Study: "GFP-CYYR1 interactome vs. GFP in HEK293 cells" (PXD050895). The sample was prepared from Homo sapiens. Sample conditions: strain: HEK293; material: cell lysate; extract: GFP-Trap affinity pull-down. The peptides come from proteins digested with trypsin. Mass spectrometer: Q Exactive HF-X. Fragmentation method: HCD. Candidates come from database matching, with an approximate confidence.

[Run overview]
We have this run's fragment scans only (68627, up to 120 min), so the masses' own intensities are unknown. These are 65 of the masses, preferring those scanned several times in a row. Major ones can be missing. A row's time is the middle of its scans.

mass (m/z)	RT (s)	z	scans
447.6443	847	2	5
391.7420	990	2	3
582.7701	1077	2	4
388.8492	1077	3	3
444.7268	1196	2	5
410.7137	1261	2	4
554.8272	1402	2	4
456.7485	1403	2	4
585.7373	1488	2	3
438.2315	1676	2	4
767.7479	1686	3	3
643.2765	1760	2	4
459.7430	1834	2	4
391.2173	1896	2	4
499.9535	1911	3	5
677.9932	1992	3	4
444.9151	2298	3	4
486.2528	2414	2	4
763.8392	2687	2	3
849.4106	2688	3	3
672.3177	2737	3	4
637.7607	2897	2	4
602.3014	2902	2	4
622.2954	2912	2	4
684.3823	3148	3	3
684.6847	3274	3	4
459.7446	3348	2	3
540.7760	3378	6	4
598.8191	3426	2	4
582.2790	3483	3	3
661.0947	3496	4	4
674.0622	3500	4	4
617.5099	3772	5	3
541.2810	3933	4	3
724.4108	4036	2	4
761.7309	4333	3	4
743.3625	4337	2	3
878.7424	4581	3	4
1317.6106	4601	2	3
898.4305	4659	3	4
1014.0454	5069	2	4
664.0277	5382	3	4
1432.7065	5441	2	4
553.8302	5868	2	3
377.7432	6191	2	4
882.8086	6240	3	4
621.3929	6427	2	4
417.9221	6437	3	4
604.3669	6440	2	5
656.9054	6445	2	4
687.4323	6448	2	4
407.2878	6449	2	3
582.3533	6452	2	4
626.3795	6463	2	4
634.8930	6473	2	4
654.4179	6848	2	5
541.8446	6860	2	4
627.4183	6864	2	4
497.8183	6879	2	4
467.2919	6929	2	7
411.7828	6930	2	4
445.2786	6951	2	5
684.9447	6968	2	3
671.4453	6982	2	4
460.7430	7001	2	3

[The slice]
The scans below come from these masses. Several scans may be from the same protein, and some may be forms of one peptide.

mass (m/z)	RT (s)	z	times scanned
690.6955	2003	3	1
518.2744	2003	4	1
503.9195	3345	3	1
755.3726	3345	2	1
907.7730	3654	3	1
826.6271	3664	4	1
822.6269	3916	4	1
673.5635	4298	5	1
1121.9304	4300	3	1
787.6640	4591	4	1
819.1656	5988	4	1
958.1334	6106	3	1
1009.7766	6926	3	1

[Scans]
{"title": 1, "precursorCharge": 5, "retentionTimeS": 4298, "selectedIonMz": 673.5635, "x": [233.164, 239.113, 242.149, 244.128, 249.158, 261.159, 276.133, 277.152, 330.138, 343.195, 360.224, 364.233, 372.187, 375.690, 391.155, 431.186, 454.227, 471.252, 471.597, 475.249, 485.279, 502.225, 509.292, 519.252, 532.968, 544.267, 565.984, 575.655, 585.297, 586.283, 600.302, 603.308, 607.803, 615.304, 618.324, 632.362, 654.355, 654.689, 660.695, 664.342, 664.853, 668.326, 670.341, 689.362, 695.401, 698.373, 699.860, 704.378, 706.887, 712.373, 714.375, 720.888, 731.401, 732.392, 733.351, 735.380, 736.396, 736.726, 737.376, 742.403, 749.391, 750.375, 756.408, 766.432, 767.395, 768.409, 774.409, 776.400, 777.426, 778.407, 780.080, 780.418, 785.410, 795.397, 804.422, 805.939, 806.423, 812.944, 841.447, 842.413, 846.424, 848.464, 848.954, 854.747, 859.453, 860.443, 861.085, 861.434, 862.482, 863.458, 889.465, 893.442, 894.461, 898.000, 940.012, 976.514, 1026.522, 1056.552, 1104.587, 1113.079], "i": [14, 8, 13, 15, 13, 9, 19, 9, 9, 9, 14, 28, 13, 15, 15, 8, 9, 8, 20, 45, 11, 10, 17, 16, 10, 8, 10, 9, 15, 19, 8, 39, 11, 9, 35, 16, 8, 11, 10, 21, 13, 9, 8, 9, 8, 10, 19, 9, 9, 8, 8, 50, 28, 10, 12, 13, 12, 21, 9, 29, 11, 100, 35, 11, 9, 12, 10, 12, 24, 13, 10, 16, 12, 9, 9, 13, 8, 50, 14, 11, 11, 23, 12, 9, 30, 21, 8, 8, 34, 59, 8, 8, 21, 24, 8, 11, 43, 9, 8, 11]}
Fragment annotation:
360.224: y3
475.249: y4
603.308: y5
750.375: y6
375.690: y6 2+
863.458: y7
1026.522: y8
364.233: b3
859.453: b7
664.342: b11 2+
720.888: b12 2+
777.426: b13 2+
812.944: b14 2+
862.482: b15 2+
898.000: b16 2+
704.378: b19 3+
1113.079: b20 2+
742.403: b20 3+
343.195: y3-NH3
585.297: y5-H2O
586.283: y5-NH3
733.351: y6-NH3
846.424: y7-NH3
618.324: y10-H2O 2+
861.434: y15-H2O 2+
841.447: b7-H2O
712.373: b12-NH3 2+
940.012: b17-NH3 2+
1104.587: b20-NH3 2+
233.164: int IF-CO
239.113: int HT
242.149: int AVA
244.128: int DK
249.158: int LY-CO
261.159: int IF
276.133: int FQ
277.152: int LY
330.138: int TNN
372.187: int KEN
431.186: int TTNN
471.252: int QDKV
519.252: int FQDK
695.401: int PKENII
Proposed peptide: ILHTAWHPKENIIAVATTNNLYIFQDKVN
Confidence in the match: high, 99%
Protein: Serine/threonine-protein phosphatase 2A 55 kDa regulatory subunit B alpha isoform (PPP2R2A, P63151)

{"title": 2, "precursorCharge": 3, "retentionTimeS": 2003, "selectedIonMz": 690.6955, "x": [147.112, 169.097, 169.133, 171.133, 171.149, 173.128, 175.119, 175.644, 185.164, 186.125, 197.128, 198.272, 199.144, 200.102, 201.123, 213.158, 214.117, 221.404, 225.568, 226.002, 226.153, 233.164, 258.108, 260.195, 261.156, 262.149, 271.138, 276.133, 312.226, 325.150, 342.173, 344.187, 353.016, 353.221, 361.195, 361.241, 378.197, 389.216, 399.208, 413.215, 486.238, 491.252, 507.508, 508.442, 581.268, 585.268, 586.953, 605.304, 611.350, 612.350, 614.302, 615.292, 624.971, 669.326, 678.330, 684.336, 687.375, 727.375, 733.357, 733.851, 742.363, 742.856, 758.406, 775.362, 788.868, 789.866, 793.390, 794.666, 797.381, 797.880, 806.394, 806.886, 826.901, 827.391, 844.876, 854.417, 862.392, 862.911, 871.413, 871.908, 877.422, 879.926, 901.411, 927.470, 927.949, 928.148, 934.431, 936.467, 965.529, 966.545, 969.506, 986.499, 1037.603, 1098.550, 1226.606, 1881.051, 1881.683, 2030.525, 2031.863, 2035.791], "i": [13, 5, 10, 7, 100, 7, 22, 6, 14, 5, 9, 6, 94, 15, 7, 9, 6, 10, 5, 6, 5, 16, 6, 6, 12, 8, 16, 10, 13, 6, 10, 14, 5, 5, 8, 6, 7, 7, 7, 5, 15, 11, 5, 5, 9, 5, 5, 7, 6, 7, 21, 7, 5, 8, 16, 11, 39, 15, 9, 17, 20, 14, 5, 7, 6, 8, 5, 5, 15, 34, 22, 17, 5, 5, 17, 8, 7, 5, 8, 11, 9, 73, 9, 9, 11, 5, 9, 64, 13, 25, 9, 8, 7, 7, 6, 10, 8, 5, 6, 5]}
Fragment annotation:
175.119: y1
262.149: y2
399.208: y3
486.238: y4
614.302: y5
727.375: y6
969.506: y8
1098.550: y9
1226.606: y10
678.330: y11 2+
742.363: y12 2+
806.394: y13 2+
879.926: y14 2+
586.953: y14 3+
936.467: y15 2+
199.144: b2
312.226: b3
605.304: y10-NH3 2+
669.326: y11-H2O 2+
733.357: y12-H2O 2+
733.851: y12-NH3 2+
797.381: y13-H2O 2+
797.880: y13-NH3 2+
871.413: y14-NH3 2+
927.470: y15-H2O 2+
927.949: y15-NH3 2+
171.149: a2
185.164: int VI-CO
213.158: int VI
233.164: int IF-CO
258.108: int QE
261.156: int IF
276.133: int FQ
389.216: int IFQ
871.908: y14-NH3 2+ isotope
Proposed peptide: VVIFQQEQENKIQSHSR
Confidence in the match: high, 99%
Protein: Serine/threonine-protein phosphatase 2A 55 kDa regulatory subunit B alpha isoform (PPP2R2A, P63151)
Further peaks fit a co-eluting peptide: AQAAAPASVPAQAPK/2 at m/z 689.38, with y1 147.112, b2 200.102, b3 271.138, b4 342.173, b5 413.215, y6 611.350, y10 965.529

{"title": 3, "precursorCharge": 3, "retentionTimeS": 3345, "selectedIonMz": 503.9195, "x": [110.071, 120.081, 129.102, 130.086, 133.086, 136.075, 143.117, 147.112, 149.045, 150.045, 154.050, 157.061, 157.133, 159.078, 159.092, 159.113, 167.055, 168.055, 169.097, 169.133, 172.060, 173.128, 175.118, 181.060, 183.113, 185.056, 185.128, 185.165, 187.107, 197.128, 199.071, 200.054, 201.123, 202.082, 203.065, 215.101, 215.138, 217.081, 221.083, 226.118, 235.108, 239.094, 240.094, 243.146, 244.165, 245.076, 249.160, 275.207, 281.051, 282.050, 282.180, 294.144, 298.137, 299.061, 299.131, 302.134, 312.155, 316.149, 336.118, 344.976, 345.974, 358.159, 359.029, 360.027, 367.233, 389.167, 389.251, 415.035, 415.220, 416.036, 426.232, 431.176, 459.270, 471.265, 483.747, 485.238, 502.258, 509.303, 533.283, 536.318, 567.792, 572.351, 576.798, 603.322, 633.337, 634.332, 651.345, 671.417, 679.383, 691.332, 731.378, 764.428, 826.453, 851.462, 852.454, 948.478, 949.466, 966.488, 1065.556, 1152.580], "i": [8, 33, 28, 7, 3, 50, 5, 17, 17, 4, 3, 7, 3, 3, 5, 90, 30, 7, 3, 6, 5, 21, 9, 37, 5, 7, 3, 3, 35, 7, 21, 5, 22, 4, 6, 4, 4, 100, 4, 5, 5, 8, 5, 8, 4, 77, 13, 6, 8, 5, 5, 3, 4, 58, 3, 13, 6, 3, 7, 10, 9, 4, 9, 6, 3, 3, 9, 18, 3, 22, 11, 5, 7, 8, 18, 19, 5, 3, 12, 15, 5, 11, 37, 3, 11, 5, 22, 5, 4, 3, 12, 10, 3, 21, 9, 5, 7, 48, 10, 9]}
Fragment annotation:
147.112: y1
275.207: y2
389.251: y3
536.318: y4
651.345: y5
764.428: y6
851.462: y7
426.232: y7 2+
966.488: y8
483.747: y8 2+
1065.556: y9
533.283: y9 2+
1152.580: y10
576.798: y10 2+
633.337: y11 2+
245.076: b2
358.159: b3
129.102: y1-H2O
130.086: y1-NH3
948.478: y8-H2O
949.466: y8-NH3
567.792: y10-H2O 2+
217.081: a2
298.137: int DSL-H2O
302.134: int SVD
316.149: int DSL
389.167: int SVDS
415.220: int ISVD
431.176: int DSLD
120.081: immonium F
Proposed peptide: DEISVDSLDFNKK
Confidence in the match: high, 99%
Protein: Serine/threonine-protein phosphatase 2A 55 kDa regulatory subunit B alpha isoform (PPP2R2A, P63151) (or a close relative)

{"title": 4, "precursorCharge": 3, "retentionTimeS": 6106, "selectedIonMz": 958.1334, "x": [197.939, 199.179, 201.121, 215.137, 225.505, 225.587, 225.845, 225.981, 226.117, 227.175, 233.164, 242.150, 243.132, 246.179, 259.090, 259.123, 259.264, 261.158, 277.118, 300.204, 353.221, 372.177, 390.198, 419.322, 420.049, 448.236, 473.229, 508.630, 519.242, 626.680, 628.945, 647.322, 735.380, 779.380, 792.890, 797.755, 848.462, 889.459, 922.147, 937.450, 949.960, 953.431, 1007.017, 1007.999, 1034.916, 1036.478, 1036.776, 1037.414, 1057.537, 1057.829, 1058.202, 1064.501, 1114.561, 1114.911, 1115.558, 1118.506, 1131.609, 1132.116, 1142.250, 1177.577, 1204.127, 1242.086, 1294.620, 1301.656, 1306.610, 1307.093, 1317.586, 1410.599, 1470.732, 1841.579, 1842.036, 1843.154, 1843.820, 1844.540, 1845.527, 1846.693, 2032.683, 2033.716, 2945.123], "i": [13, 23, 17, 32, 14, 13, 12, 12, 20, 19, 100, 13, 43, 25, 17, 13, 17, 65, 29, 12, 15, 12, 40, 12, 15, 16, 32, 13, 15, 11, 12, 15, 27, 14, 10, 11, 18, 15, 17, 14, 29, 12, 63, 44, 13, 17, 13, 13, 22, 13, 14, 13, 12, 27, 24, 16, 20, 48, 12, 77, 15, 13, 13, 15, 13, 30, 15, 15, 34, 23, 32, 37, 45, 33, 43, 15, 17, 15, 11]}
Fragment annotation:
246.179: y2
448.236: y4
735.380: y7
848.462: y8
1007.017: y18 2+
1177.577: y21 2+
1242.086: y22 2+
1306.610: y23 2+
261.158: b2
390.198: b3
519.242: b4
949.960: y17-NH3 2+
233.164: a2
Proposed peptide: LFEEPEDPSNRSFFSEIISSISDVK
Confidence in the match: fairly high, 90%
Protein: Serine/threonine-protein phosphatase 2A 55 kDa regulatory subunit B alpha isoform (PPP2R2A, P63151)

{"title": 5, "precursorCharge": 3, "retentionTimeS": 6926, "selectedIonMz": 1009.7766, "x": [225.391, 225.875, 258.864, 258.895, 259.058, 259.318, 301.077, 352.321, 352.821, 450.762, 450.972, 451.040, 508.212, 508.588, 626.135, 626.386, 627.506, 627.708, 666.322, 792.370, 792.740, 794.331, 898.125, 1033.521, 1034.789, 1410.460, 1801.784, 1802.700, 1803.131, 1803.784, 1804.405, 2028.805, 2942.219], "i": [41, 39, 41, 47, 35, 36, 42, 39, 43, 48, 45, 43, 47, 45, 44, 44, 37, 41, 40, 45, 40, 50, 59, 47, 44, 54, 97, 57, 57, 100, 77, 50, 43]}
Fragment annotation: no ion series assigned
Proposed peptide: unassigned

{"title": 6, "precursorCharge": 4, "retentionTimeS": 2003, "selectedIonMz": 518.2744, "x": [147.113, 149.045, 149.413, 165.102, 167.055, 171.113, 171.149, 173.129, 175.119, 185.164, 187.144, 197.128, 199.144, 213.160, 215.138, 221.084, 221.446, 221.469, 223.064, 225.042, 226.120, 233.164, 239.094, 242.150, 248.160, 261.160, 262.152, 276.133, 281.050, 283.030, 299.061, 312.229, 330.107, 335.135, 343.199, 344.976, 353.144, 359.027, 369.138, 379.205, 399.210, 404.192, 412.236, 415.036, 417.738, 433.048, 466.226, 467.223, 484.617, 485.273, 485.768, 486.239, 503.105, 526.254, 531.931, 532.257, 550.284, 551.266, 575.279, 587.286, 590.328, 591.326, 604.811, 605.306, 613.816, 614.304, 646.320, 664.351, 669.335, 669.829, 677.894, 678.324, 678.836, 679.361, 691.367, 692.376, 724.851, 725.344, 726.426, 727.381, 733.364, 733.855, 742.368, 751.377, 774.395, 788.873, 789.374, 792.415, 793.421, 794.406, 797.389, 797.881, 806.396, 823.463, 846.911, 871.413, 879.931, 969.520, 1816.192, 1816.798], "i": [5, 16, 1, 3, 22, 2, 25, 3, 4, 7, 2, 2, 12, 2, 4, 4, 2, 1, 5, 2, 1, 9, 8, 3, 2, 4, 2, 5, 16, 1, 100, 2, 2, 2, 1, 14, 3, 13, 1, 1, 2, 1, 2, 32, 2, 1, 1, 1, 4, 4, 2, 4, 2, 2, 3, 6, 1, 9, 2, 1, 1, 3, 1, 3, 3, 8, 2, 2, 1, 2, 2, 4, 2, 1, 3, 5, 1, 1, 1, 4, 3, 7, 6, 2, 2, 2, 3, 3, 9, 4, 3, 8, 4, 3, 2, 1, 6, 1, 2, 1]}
The same neutral mass as scan 2, at another charge and at about the same time. Recurring here: scan 2's y3, y4, y5, y6, y8, y12 2+, y13 2+ and y14 2+.
Fragment annotation:
175.119: y1
262.152: y2
399.210: y3
486.239: y4
614.304: y5
727.381: y6
969.520: y8
485.273: y8 2+
613.816: y10 2+
742.368: y12 2+
806.396: y13 2+
879.931: y14 2+
199.144: b2
312.229: b3
604.811: y10-H2O 2+
605.306: y10-NH3 2+
669.335: y11-H2O 2+
669.829: y11-NH3 2+
733.364: y12-H2O 2+
733.855: y12-NH3 2+
797.389: y13-H2O 2+
797.881: y13-NH3 2+
871.413: y14-NH3 2+
171.149: a2
404.192: int FQQ
Proposed peptide: VVIFQQEQENKIQSHSR
Confidence in the match: high, 99%
Protein: Serine/threonine-protein phosphatase 2A 55 kDa regulatory subunit B alpha isoform (PPP2R2A, P63151)

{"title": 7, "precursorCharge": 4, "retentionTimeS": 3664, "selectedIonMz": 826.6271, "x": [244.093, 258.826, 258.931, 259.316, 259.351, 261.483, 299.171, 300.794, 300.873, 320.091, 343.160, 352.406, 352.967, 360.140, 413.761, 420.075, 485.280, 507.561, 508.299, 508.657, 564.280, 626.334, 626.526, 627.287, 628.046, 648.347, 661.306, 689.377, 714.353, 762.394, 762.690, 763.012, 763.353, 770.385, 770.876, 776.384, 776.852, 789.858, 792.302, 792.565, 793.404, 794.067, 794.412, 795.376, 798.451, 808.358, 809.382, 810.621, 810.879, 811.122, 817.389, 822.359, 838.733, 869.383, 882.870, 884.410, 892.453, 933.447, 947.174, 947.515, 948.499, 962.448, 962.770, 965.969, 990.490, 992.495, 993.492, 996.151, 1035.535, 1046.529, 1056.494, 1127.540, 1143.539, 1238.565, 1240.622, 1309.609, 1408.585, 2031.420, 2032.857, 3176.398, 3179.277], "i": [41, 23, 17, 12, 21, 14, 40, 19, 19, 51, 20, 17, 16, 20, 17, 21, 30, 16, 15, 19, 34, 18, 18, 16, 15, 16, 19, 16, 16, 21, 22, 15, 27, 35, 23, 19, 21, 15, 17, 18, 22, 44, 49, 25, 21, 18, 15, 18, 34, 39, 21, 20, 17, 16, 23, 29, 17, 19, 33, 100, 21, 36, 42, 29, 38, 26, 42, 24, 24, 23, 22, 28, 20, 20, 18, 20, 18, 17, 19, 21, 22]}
Fragment annotation:
648.347: y5
763.353: y6
990.490: y8
1127.540: y9
564.280: y9 2+
1240.622: y10
770.385: y13 2+
965.969: y16 2+
838.733: y21 3+
884.410: y22 3+
933.447: y23 3+
962.448: y24 3+
320.091: b3
882.870: b15 2+
810.621: precursor-CH4SO 4+
822.359: precursor-NH3 4+
343.160: int NID
Proposed peptide: DGM[+15.9949]VSFHDNPEKYNNPAMLHNIDQEMLK
Confidence in the match: fairly high, 90%
Protein: COP9 signalosome complex subunit 3 (COPS3, Q9UNS2)

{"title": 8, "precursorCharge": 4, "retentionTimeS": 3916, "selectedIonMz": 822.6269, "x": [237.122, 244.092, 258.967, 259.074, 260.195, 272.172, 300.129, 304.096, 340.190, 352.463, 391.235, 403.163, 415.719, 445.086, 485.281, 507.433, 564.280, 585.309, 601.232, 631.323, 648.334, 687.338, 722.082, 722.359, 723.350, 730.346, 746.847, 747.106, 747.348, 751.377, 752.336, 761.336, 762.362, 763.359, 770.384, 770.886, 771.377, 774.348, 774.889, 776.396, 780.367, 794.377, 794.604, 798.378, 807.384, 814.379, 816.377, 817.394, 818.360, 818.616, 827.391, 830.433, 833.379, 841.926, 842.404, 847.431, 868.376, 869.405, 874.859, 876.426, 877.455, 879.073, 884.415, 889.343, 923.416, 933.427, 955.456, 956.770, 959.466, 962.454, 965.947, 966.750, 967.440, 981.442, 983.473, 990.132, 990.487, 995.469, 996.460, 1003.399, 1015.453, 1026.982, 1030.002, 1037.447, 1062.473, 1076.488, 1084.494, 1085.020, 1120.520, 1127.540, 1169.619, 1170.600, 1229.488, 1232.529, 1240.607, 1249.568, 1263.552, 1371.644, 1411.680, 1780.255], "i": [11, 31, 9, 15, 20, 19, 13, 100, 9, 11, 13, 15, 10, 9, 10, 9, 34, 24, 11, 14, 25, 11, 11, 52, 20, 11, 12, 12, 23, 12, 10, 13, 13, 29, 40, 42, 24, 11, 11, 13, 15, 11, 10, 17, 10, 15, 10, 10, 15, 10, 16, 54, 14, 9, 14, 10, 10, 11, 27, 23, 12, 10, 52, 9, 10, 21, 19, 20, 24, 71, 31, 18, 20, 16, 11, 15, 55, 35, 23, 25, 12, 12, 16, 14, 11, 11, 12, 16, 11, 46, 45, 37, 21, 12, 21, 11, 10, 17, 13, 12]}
Relative to scan 7, this peptide measures about 16.00 Da lighter. Recurring here: that scan's y6, y8, y9, y9 2+, y10, y13 2+, y23 3+ and y24 3+. Shifted by that mass, divided by the ion's charge: scan 7's b3 to 304.096, b15 2+ to 874.859.
Fragment annotation:
260.195: y2
391.235: y3
648.334: y5
763.359: y6
990.487: y8
1127.540: y9
564.280: y9 2+
1240.607: y10
1371.644: y11
770.384: y13 2+
827.391: y14 2+
884.415: y15 2+
965.947: y16 2+
1030.002: y17 2+
762.362: y19 3+
933.427: y23 3+
962.454: y24 3+
995.469: y25 3+
746.847: y25 4+
304.096: b3
403.163: b4
889.343: b8
1003.399: b9
1229.488: b11
874.859: b15 2+
923.416: b24 3+
631.323: y5-NH3
818.360: precursor-NH3 4+
770.886: y13 2+ isotope
818.616: precursor-NH3 4+ isotope
Proposed peptide: DGMVSFHDNPEKYNNPAMLHNIDQEMLK
Confidence in the match: high, 99%
Protein: COP9 signalosome complex subunit 3 (COPS3, Q9UNS2)

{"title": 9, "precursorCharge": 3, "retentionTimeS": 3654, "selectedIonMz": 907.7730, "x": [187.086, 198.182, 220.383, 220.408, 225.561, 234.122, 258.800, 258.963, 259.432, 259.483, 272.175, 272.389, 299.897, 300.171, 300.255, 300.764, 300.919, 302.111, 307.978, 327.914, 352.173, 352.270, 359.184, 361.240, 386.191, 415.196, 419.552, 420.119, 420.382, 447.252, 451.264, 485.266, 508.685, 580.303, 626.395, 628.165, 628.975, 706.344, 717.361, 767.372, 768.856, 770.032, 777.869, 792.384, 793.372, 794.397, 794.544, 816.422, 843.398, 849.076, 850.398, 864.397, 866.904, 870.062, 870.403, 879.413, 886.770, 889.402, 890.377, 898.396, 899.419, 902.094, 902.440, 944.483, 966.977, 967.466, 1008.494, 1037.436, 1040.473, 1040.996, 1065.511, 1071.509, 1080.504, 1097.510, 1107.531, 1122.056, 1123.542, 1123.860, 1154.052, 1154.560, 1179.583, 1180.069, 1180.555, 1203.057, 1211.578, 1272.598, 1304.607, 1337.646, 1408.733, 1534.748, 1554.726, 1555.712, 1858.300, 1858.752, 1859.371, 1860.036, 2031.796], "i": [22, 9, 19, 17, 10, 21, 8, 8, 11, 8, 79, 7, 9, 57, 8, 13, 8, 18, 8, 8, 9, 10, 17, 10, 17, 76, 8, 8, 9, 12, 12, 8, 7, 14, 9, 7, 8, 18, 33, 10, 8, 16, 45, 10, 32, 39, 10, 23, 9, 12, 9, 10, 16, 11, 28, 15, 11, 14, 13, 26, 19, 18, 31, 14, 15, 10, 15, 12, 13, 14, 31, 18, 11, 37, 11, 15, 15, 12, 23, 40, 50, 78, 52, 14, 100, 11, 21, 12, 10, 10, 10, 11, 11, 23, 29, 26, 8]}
Fragment annotation:
451.264: y3
580.303: y4
717.361: y5
359.184: y5 2+
816.422: y6
944.483: y7
1107.531: y8
1337.646: y10
767.372: y12 2+
902.440: y14 2+
966.977: y15 2+
1040.473: y16 2+
1097.510: y17 2+
1154.052: y18 2+
1211.578: y19 2+
1304.607: y20 2+
300.171: b2
415.196: b3
889.402: b14 2+
1071.509: b17 2+
1008.494: y16-CH4SO 2+
1065.511: y17-CH4SO 2+
1122.056: y18-CH4SO 2+
1203.057: y19-NH3 2+
272.175: a2
902.094: precursor-NH3 3+
1154.560: y18 2+ isotope
Proposed peptide: IWDLNM[+15.9949]ENRPVETYQVHEYLR
Confidence in the match: high, 99%
Protein: Serine/threonine-protein phosphatase 2A 55 kDa regulatory subunit B alpha isoform (PPP2R2A, P63151)

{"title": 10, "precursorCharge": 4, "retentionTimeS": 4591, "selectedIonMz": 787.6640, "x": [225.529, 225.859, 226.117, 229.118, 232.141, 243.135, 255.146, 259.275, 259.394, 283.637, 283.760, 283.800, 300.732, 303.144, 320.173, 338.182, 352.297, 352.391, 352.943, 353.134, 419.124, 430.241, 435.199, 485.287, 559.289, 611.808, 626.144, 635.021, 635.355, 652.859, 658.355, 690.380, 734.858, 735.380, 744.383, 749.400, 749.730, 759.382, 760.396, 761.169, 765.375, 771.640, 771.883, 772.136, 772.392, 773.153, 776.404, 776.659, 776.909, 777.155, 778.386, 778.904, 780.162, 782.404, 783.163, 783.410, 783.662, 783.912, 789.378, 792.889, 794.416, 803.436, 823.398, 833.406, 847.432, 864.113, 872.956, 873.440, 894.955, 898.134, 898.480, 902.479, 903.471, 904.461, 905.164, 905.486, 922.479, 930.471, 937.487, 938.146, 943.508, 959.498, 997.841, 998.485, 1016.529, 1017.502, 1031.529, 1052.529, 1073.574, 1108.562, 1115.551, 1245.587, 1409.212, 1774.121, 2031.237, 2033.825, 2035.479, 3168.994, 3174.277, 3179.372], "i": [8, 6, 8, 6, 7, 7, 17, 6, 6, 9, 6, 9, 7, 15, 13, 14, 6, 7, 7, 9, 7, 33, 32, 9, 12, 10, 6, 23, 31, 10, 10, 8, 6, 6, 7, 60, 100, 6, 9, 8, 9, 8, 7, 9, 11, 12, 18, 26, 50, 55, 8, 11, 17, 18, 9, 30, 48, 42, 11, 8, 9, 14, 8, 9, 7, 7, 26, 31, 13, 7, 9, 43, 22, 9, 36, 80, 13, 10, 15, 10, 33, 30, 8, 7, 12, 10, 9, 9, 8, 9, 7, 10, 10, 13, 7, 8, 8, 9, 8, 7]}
Fragment annotation:
430.241: y4
559.289: y5
658.355: y6
789.378: y7
902.479: y8
1017.502: y9
1245.587: y11
872.956: y15 2+
922.479: y16 2+
905.164: y24 3+
943.508: y25 3+
320.173: b2
435.199: b3
833.406: b7
652.859: b11 2+
635.021: b16 3+
749.400: b19 3+
930.471: b24 3+
959.498: b25 3+
255.146: y2-NH3
303.144: b2-NH3
783.163: precursor-H2O 4+
783.410: precursor-NH3 4+
635.355: b16 3+ isotope
749.730: b19 3+ isotope
783.662: precursor-NH3 4+ isotope
783.912: precursor-NH3 4+ 2nd isotope
Proposed peptide: YRDPTTVTTLRVPVFRPMDLMVEASPR
Confidence in the match: high, 99%
Protein: Serine/threonine-protein phosphatase 2A 55 kDa regulatory subunit B alpha isoform (PPP2R2A, P63151)

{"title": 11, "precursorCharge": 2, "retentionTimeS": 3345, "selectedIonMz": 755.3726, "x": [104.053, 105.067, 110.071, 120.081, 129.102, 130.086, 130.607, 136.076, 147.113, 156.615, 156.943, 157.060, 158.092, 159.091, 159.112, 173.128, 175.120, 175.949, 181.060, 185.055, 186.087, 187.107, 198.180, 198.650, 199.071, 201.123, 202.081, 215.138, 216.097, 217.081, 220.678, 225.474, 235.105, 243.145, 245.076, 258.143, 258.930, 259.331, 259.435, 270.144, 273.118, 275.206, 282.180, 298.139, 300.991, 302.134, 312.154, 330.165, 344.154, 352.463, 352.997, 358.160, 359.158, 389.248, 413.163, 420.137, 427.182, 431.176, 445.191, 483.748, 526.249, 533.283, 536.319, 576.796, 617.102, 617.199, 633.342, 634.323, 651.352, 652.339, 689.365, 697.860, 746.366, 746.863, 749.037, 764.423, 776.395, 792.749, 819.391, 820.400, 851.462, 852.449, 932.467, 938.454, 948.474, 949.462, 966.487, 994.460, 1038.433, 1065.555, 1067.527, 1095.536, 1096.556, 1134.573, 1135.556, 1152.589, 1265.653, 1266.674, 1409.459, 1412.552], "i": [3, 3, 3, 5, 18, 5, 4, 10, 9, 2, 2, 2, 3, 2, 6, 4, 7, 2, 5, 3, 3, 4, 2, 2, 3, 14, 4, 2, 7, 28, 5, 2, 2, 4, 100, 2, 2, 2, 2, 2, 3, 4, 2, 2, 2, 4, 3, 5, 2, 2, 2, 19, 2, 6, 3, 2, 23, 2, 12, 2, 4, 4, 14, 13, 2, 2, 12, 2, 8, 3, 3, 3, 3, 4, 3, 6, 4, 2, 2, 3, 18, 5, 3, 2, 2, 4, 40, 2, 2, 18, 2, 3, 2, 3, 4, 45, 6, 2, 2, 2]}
Same neutral mass as scan 3, in a different charge state and at about the same time. Shared peaks include that scan's y7, y8, y8 2+, y9, y9 2+, y10, y10 2+ and y11 2+.
Fragment annotation:
147.113: y1
275.206: y2
389.248: y3
536.319: y4
651.352: y5
764.423: y6
851.462: y7
966.487: y8
483.748: y8 2+
1065.555: y9
533.283: y9 2+
1152.589: y10
576.796: y10 2+
633.342: y11 2+
697.860: y12 2+
245.076: b2
358.160: b3
445.191: b4
129.102: y1-H2O
130.086: y1-NH3
634.323: y5-NH3
948.474: y8-H2O
949.462: y8-NH3
1134.573: y10-H2O
1135.556: y10-NH3
427.182: b4-H2O
526.249: b5-H2O
217.081: a2
330.165: a3
746.366: precursor-H2O 2+
746.863: precursor-NH3 2+
159.112: int SV-CO
173.128: int IS-CO
187.107: int SV
201.123: int IS
243.145: int NK
302.134: int SVD
431.176: int DSLD
120.081: immonium F
Proposed peptide: DEISVDSLDFNKK
Confidence in the match: high, 99%
Protein: Serine/threonine-protein phosphatase 2A 55 kDa regulatory subunit B alpha isoform (PPP2R2A, P63151) (or a close relative)

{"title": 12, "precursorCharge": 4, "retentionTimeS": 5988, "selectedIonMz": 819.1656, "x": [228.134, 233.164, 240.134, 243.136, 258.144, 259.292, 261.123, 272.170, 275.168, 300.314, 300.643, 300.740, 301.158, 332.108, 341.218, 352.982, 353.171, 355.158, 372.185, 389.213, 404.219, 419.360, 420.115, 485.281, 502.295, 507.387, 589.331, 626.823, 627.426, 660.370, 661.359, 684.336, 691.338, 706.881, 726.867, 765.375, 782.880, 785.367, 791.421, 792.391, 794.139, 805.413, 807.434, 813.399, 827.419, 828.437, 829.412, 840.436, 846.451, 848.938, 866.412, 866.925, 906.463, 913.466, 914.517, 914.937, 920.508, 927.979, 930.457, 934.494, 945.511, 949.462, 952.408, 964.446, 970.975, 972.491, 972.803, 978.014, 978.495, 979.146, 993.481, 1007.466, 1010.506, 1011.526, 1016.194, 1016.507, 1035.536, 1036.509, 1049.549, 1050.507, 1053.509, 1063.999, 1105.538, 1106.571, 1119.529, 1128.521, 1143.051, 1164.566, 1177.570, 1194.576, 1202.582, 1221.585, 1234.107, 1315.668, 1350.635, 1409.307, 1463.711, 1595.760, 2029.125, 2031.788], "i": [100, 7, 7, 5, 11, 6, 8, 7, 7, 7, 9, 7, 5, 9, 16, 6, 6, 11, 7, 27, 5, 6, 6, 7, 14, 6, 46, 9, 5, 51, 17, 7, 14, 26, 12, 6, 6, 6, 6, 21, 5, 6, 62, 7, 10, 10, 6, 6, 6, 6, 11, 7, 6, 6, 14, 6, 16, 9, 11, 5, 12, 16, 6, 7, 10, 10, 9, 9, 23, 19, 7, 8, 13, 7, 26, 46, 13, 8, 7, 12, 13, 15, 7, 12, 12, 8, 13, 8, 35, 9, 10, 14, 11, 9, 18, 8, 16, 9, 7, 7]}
Fragment annotation:
275.168: y2
389.213: y3
502.295: y4
589.331: y5
660.370: y6
807.434: y7
404.219: y7 2+
920.508: y8
1049.549: y9
1106.571: y10
1221.585: y11
1350.635: y12
1463.711: y13
866.412: y15 2+
972.491: y17 2+
930.457: y24 3+
949.462: y25 3+
978.495: y26 3+
1016.194: y27 3+
228.134: b2
341.218: b3
485.281: b5
840.436: b15 2+
1177.570: b21 2+
785.367: b21 3+
1234.107: b22 2+
258.144: y2-NH3
372.185: y3-NH3
243.136: y4-NH3 2+
355.158: int PQE
Proposed peptide: VQLSGPQEAEKYVLHMIEDGEIFASINQK
Confidence in the match: high, 99%
Protein: COP9 signalosome complex subunit 3 (COPS3, Q9UNS2)

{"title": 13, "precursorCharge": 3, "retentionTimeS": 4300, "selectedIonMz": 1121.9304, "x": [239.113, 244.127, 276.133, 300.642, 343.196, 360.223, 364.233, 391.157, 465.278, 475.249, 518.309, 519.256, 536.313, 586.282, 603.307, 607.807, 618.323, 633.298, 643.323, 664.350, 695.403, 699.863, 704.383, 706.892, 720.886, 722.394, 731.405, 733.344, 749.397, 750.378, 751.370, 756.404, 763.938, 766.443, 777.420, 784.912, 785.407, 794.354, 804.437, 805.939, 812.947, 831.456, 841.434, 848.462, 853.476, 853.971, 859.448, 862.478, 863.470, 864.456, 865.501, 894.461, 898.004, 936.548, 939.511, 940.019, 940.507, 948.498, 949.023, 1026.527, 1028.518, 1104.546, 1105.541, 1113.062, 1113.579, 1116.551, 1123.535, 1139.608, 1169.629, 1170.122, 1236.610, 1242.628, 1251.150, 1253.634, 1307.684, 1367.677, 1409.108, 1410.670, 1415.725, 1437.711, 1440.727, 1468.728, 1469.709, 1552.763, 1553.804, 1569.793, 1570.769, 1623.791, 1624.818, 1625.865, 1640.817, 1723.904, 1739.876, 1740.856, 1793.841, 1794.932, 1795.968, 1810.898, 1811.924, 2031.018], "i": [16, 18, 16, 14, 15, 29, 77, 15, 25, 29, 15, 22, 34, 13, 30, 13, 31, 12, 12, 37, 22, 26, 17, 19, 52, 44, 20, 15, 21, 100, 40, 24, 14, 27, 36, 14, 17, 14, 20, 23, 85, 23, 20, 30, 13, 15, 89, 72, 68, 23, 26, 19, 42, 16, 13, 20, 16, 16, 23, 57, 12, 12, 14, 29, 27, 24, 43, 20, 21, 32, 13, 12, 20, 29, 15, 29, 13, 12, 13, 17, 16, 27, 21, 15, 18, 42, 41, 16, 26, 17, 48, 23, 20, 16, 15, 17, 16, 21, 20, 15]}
The same neutral mass as scan 1, at another charge and at about the same time. Recurring here: scan 1's b15 2+, b16 2+, y3, y4, y5, y6, y7 and y8.
Fragment annotation:
360.223: y3
475.249: y4
603.307: y5
750.378: y6
863.470: y7
1026.527: y8
1139.608: y9
1253.634: y10
1367.677: y11
1468.728: y12
1569.793: y13
785.407: y13 2+
1640.817: y14
1739.876: y15
1810.898: y16
1625.865: y28 2+
364.233: b3
465.278: b4
536.313: b5
722.394: b6
859.448: b7
664.350: b11 2+
720.886: b12 2+
777.420: b13 2+
812.947: b14 2+
862.478: b15 2+
898.004: b16 2+
1169.629: b21 2+
1251.150: b22 2+
1307.684: b23 2+
343.196: y3-NH3
586.282: y5-NH3
733.344: y6-NH3
1236.610: y10-NH3
618.323: y10-H2O 2+
1552.763: y13-NH3
1623.791: y14-NH3
518.309: b5-H2O
704.383: b6-H2O
841.434: b7-H2O
804.437: b14-NH3 2+
853.476: b15-H2O 2+
853.971: b15-NH3 2+
939.511: b17-H2O 2+
940.019: b17-NH3 2+
1242.628: b22-NH3 2+
831.456: a7
239.113: int HT
244.127: int DK
276.133: int FQ
391.157: int FQD
519.256: int FQDK
695.403: int PKENII
1170.122: b21 2+ isotope
Proposed peptide: ILHTAWHPKENIIAVATTNNLYIFQDKVN
Confidence in the match: high, 99%
Protein: Serine/threonine-protein phosphatase 2A 55 kDa regulatory subunit B alpha isoform (PPP2R2A, P63151)

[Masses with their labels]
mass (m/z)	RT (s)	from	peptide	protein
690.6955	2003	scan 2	VVIFQQEQENKIQSHSR	PPP2R2A
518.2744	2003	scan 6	VVIFQQEQENKIQSHSR	PPP2R2A
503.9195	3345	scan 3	DEISVDSLDFNKK	PPP2R2A (or a close relative)
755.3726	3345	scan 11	DEISVDSLDFNKK	PPP2R2A (or a close relative)
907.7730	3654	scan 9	IWDLNM[+15.9949]ENRPVETYQVHEYLR	PPP2R2A
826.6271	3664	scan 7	DGM[+15.9949]VSFHDNPEKYNNPAMLHNIDQEMLK	COPS3
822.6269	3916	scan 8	DGMVSFHDNPEKYNNPAMLHNIDQEMLK	COPS3
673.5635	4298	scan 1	ILHTAWHPKENIIAVATTNNLYIFQDKVN	PPP2R2A
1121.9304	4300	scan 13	ILHTAWHPKENIIAVATTNNLYIFQDKVN	PPP2R2A
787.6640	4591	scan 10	YRDPTTVTTLRVPVFRPMDLMVEASPR	PPP2R2A
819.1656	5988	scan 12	VQLSGPQEAEKYVLHMIEDGEIFASINQK	COPS3
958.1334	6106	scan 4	LFEEPEDPSNRSFFSEIISSISDVK	PPP2R2A
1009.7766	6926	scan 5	not assigned	-

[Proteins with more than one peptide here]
- Scans 1, 2, 3, 4, 6, 9, 10, 11 and 13: 6 peptides of Serine/threonine-protein phosphatase 2A 55 kDa regulatory subunit B alpha isoform (PPP2R2A, P63151). These scans cover residues 52-68, 143-169, 268-292, 310-330 and 406-447 of its 447 residues. 1 of the peptides could also come from a close relative.
- Scans 7, 8 and 12: 2 peptides of COP9 signalosome complex subunit 3 (COPS3, Q9UNS2). These scans cover residues 326-382 of its 423 residues.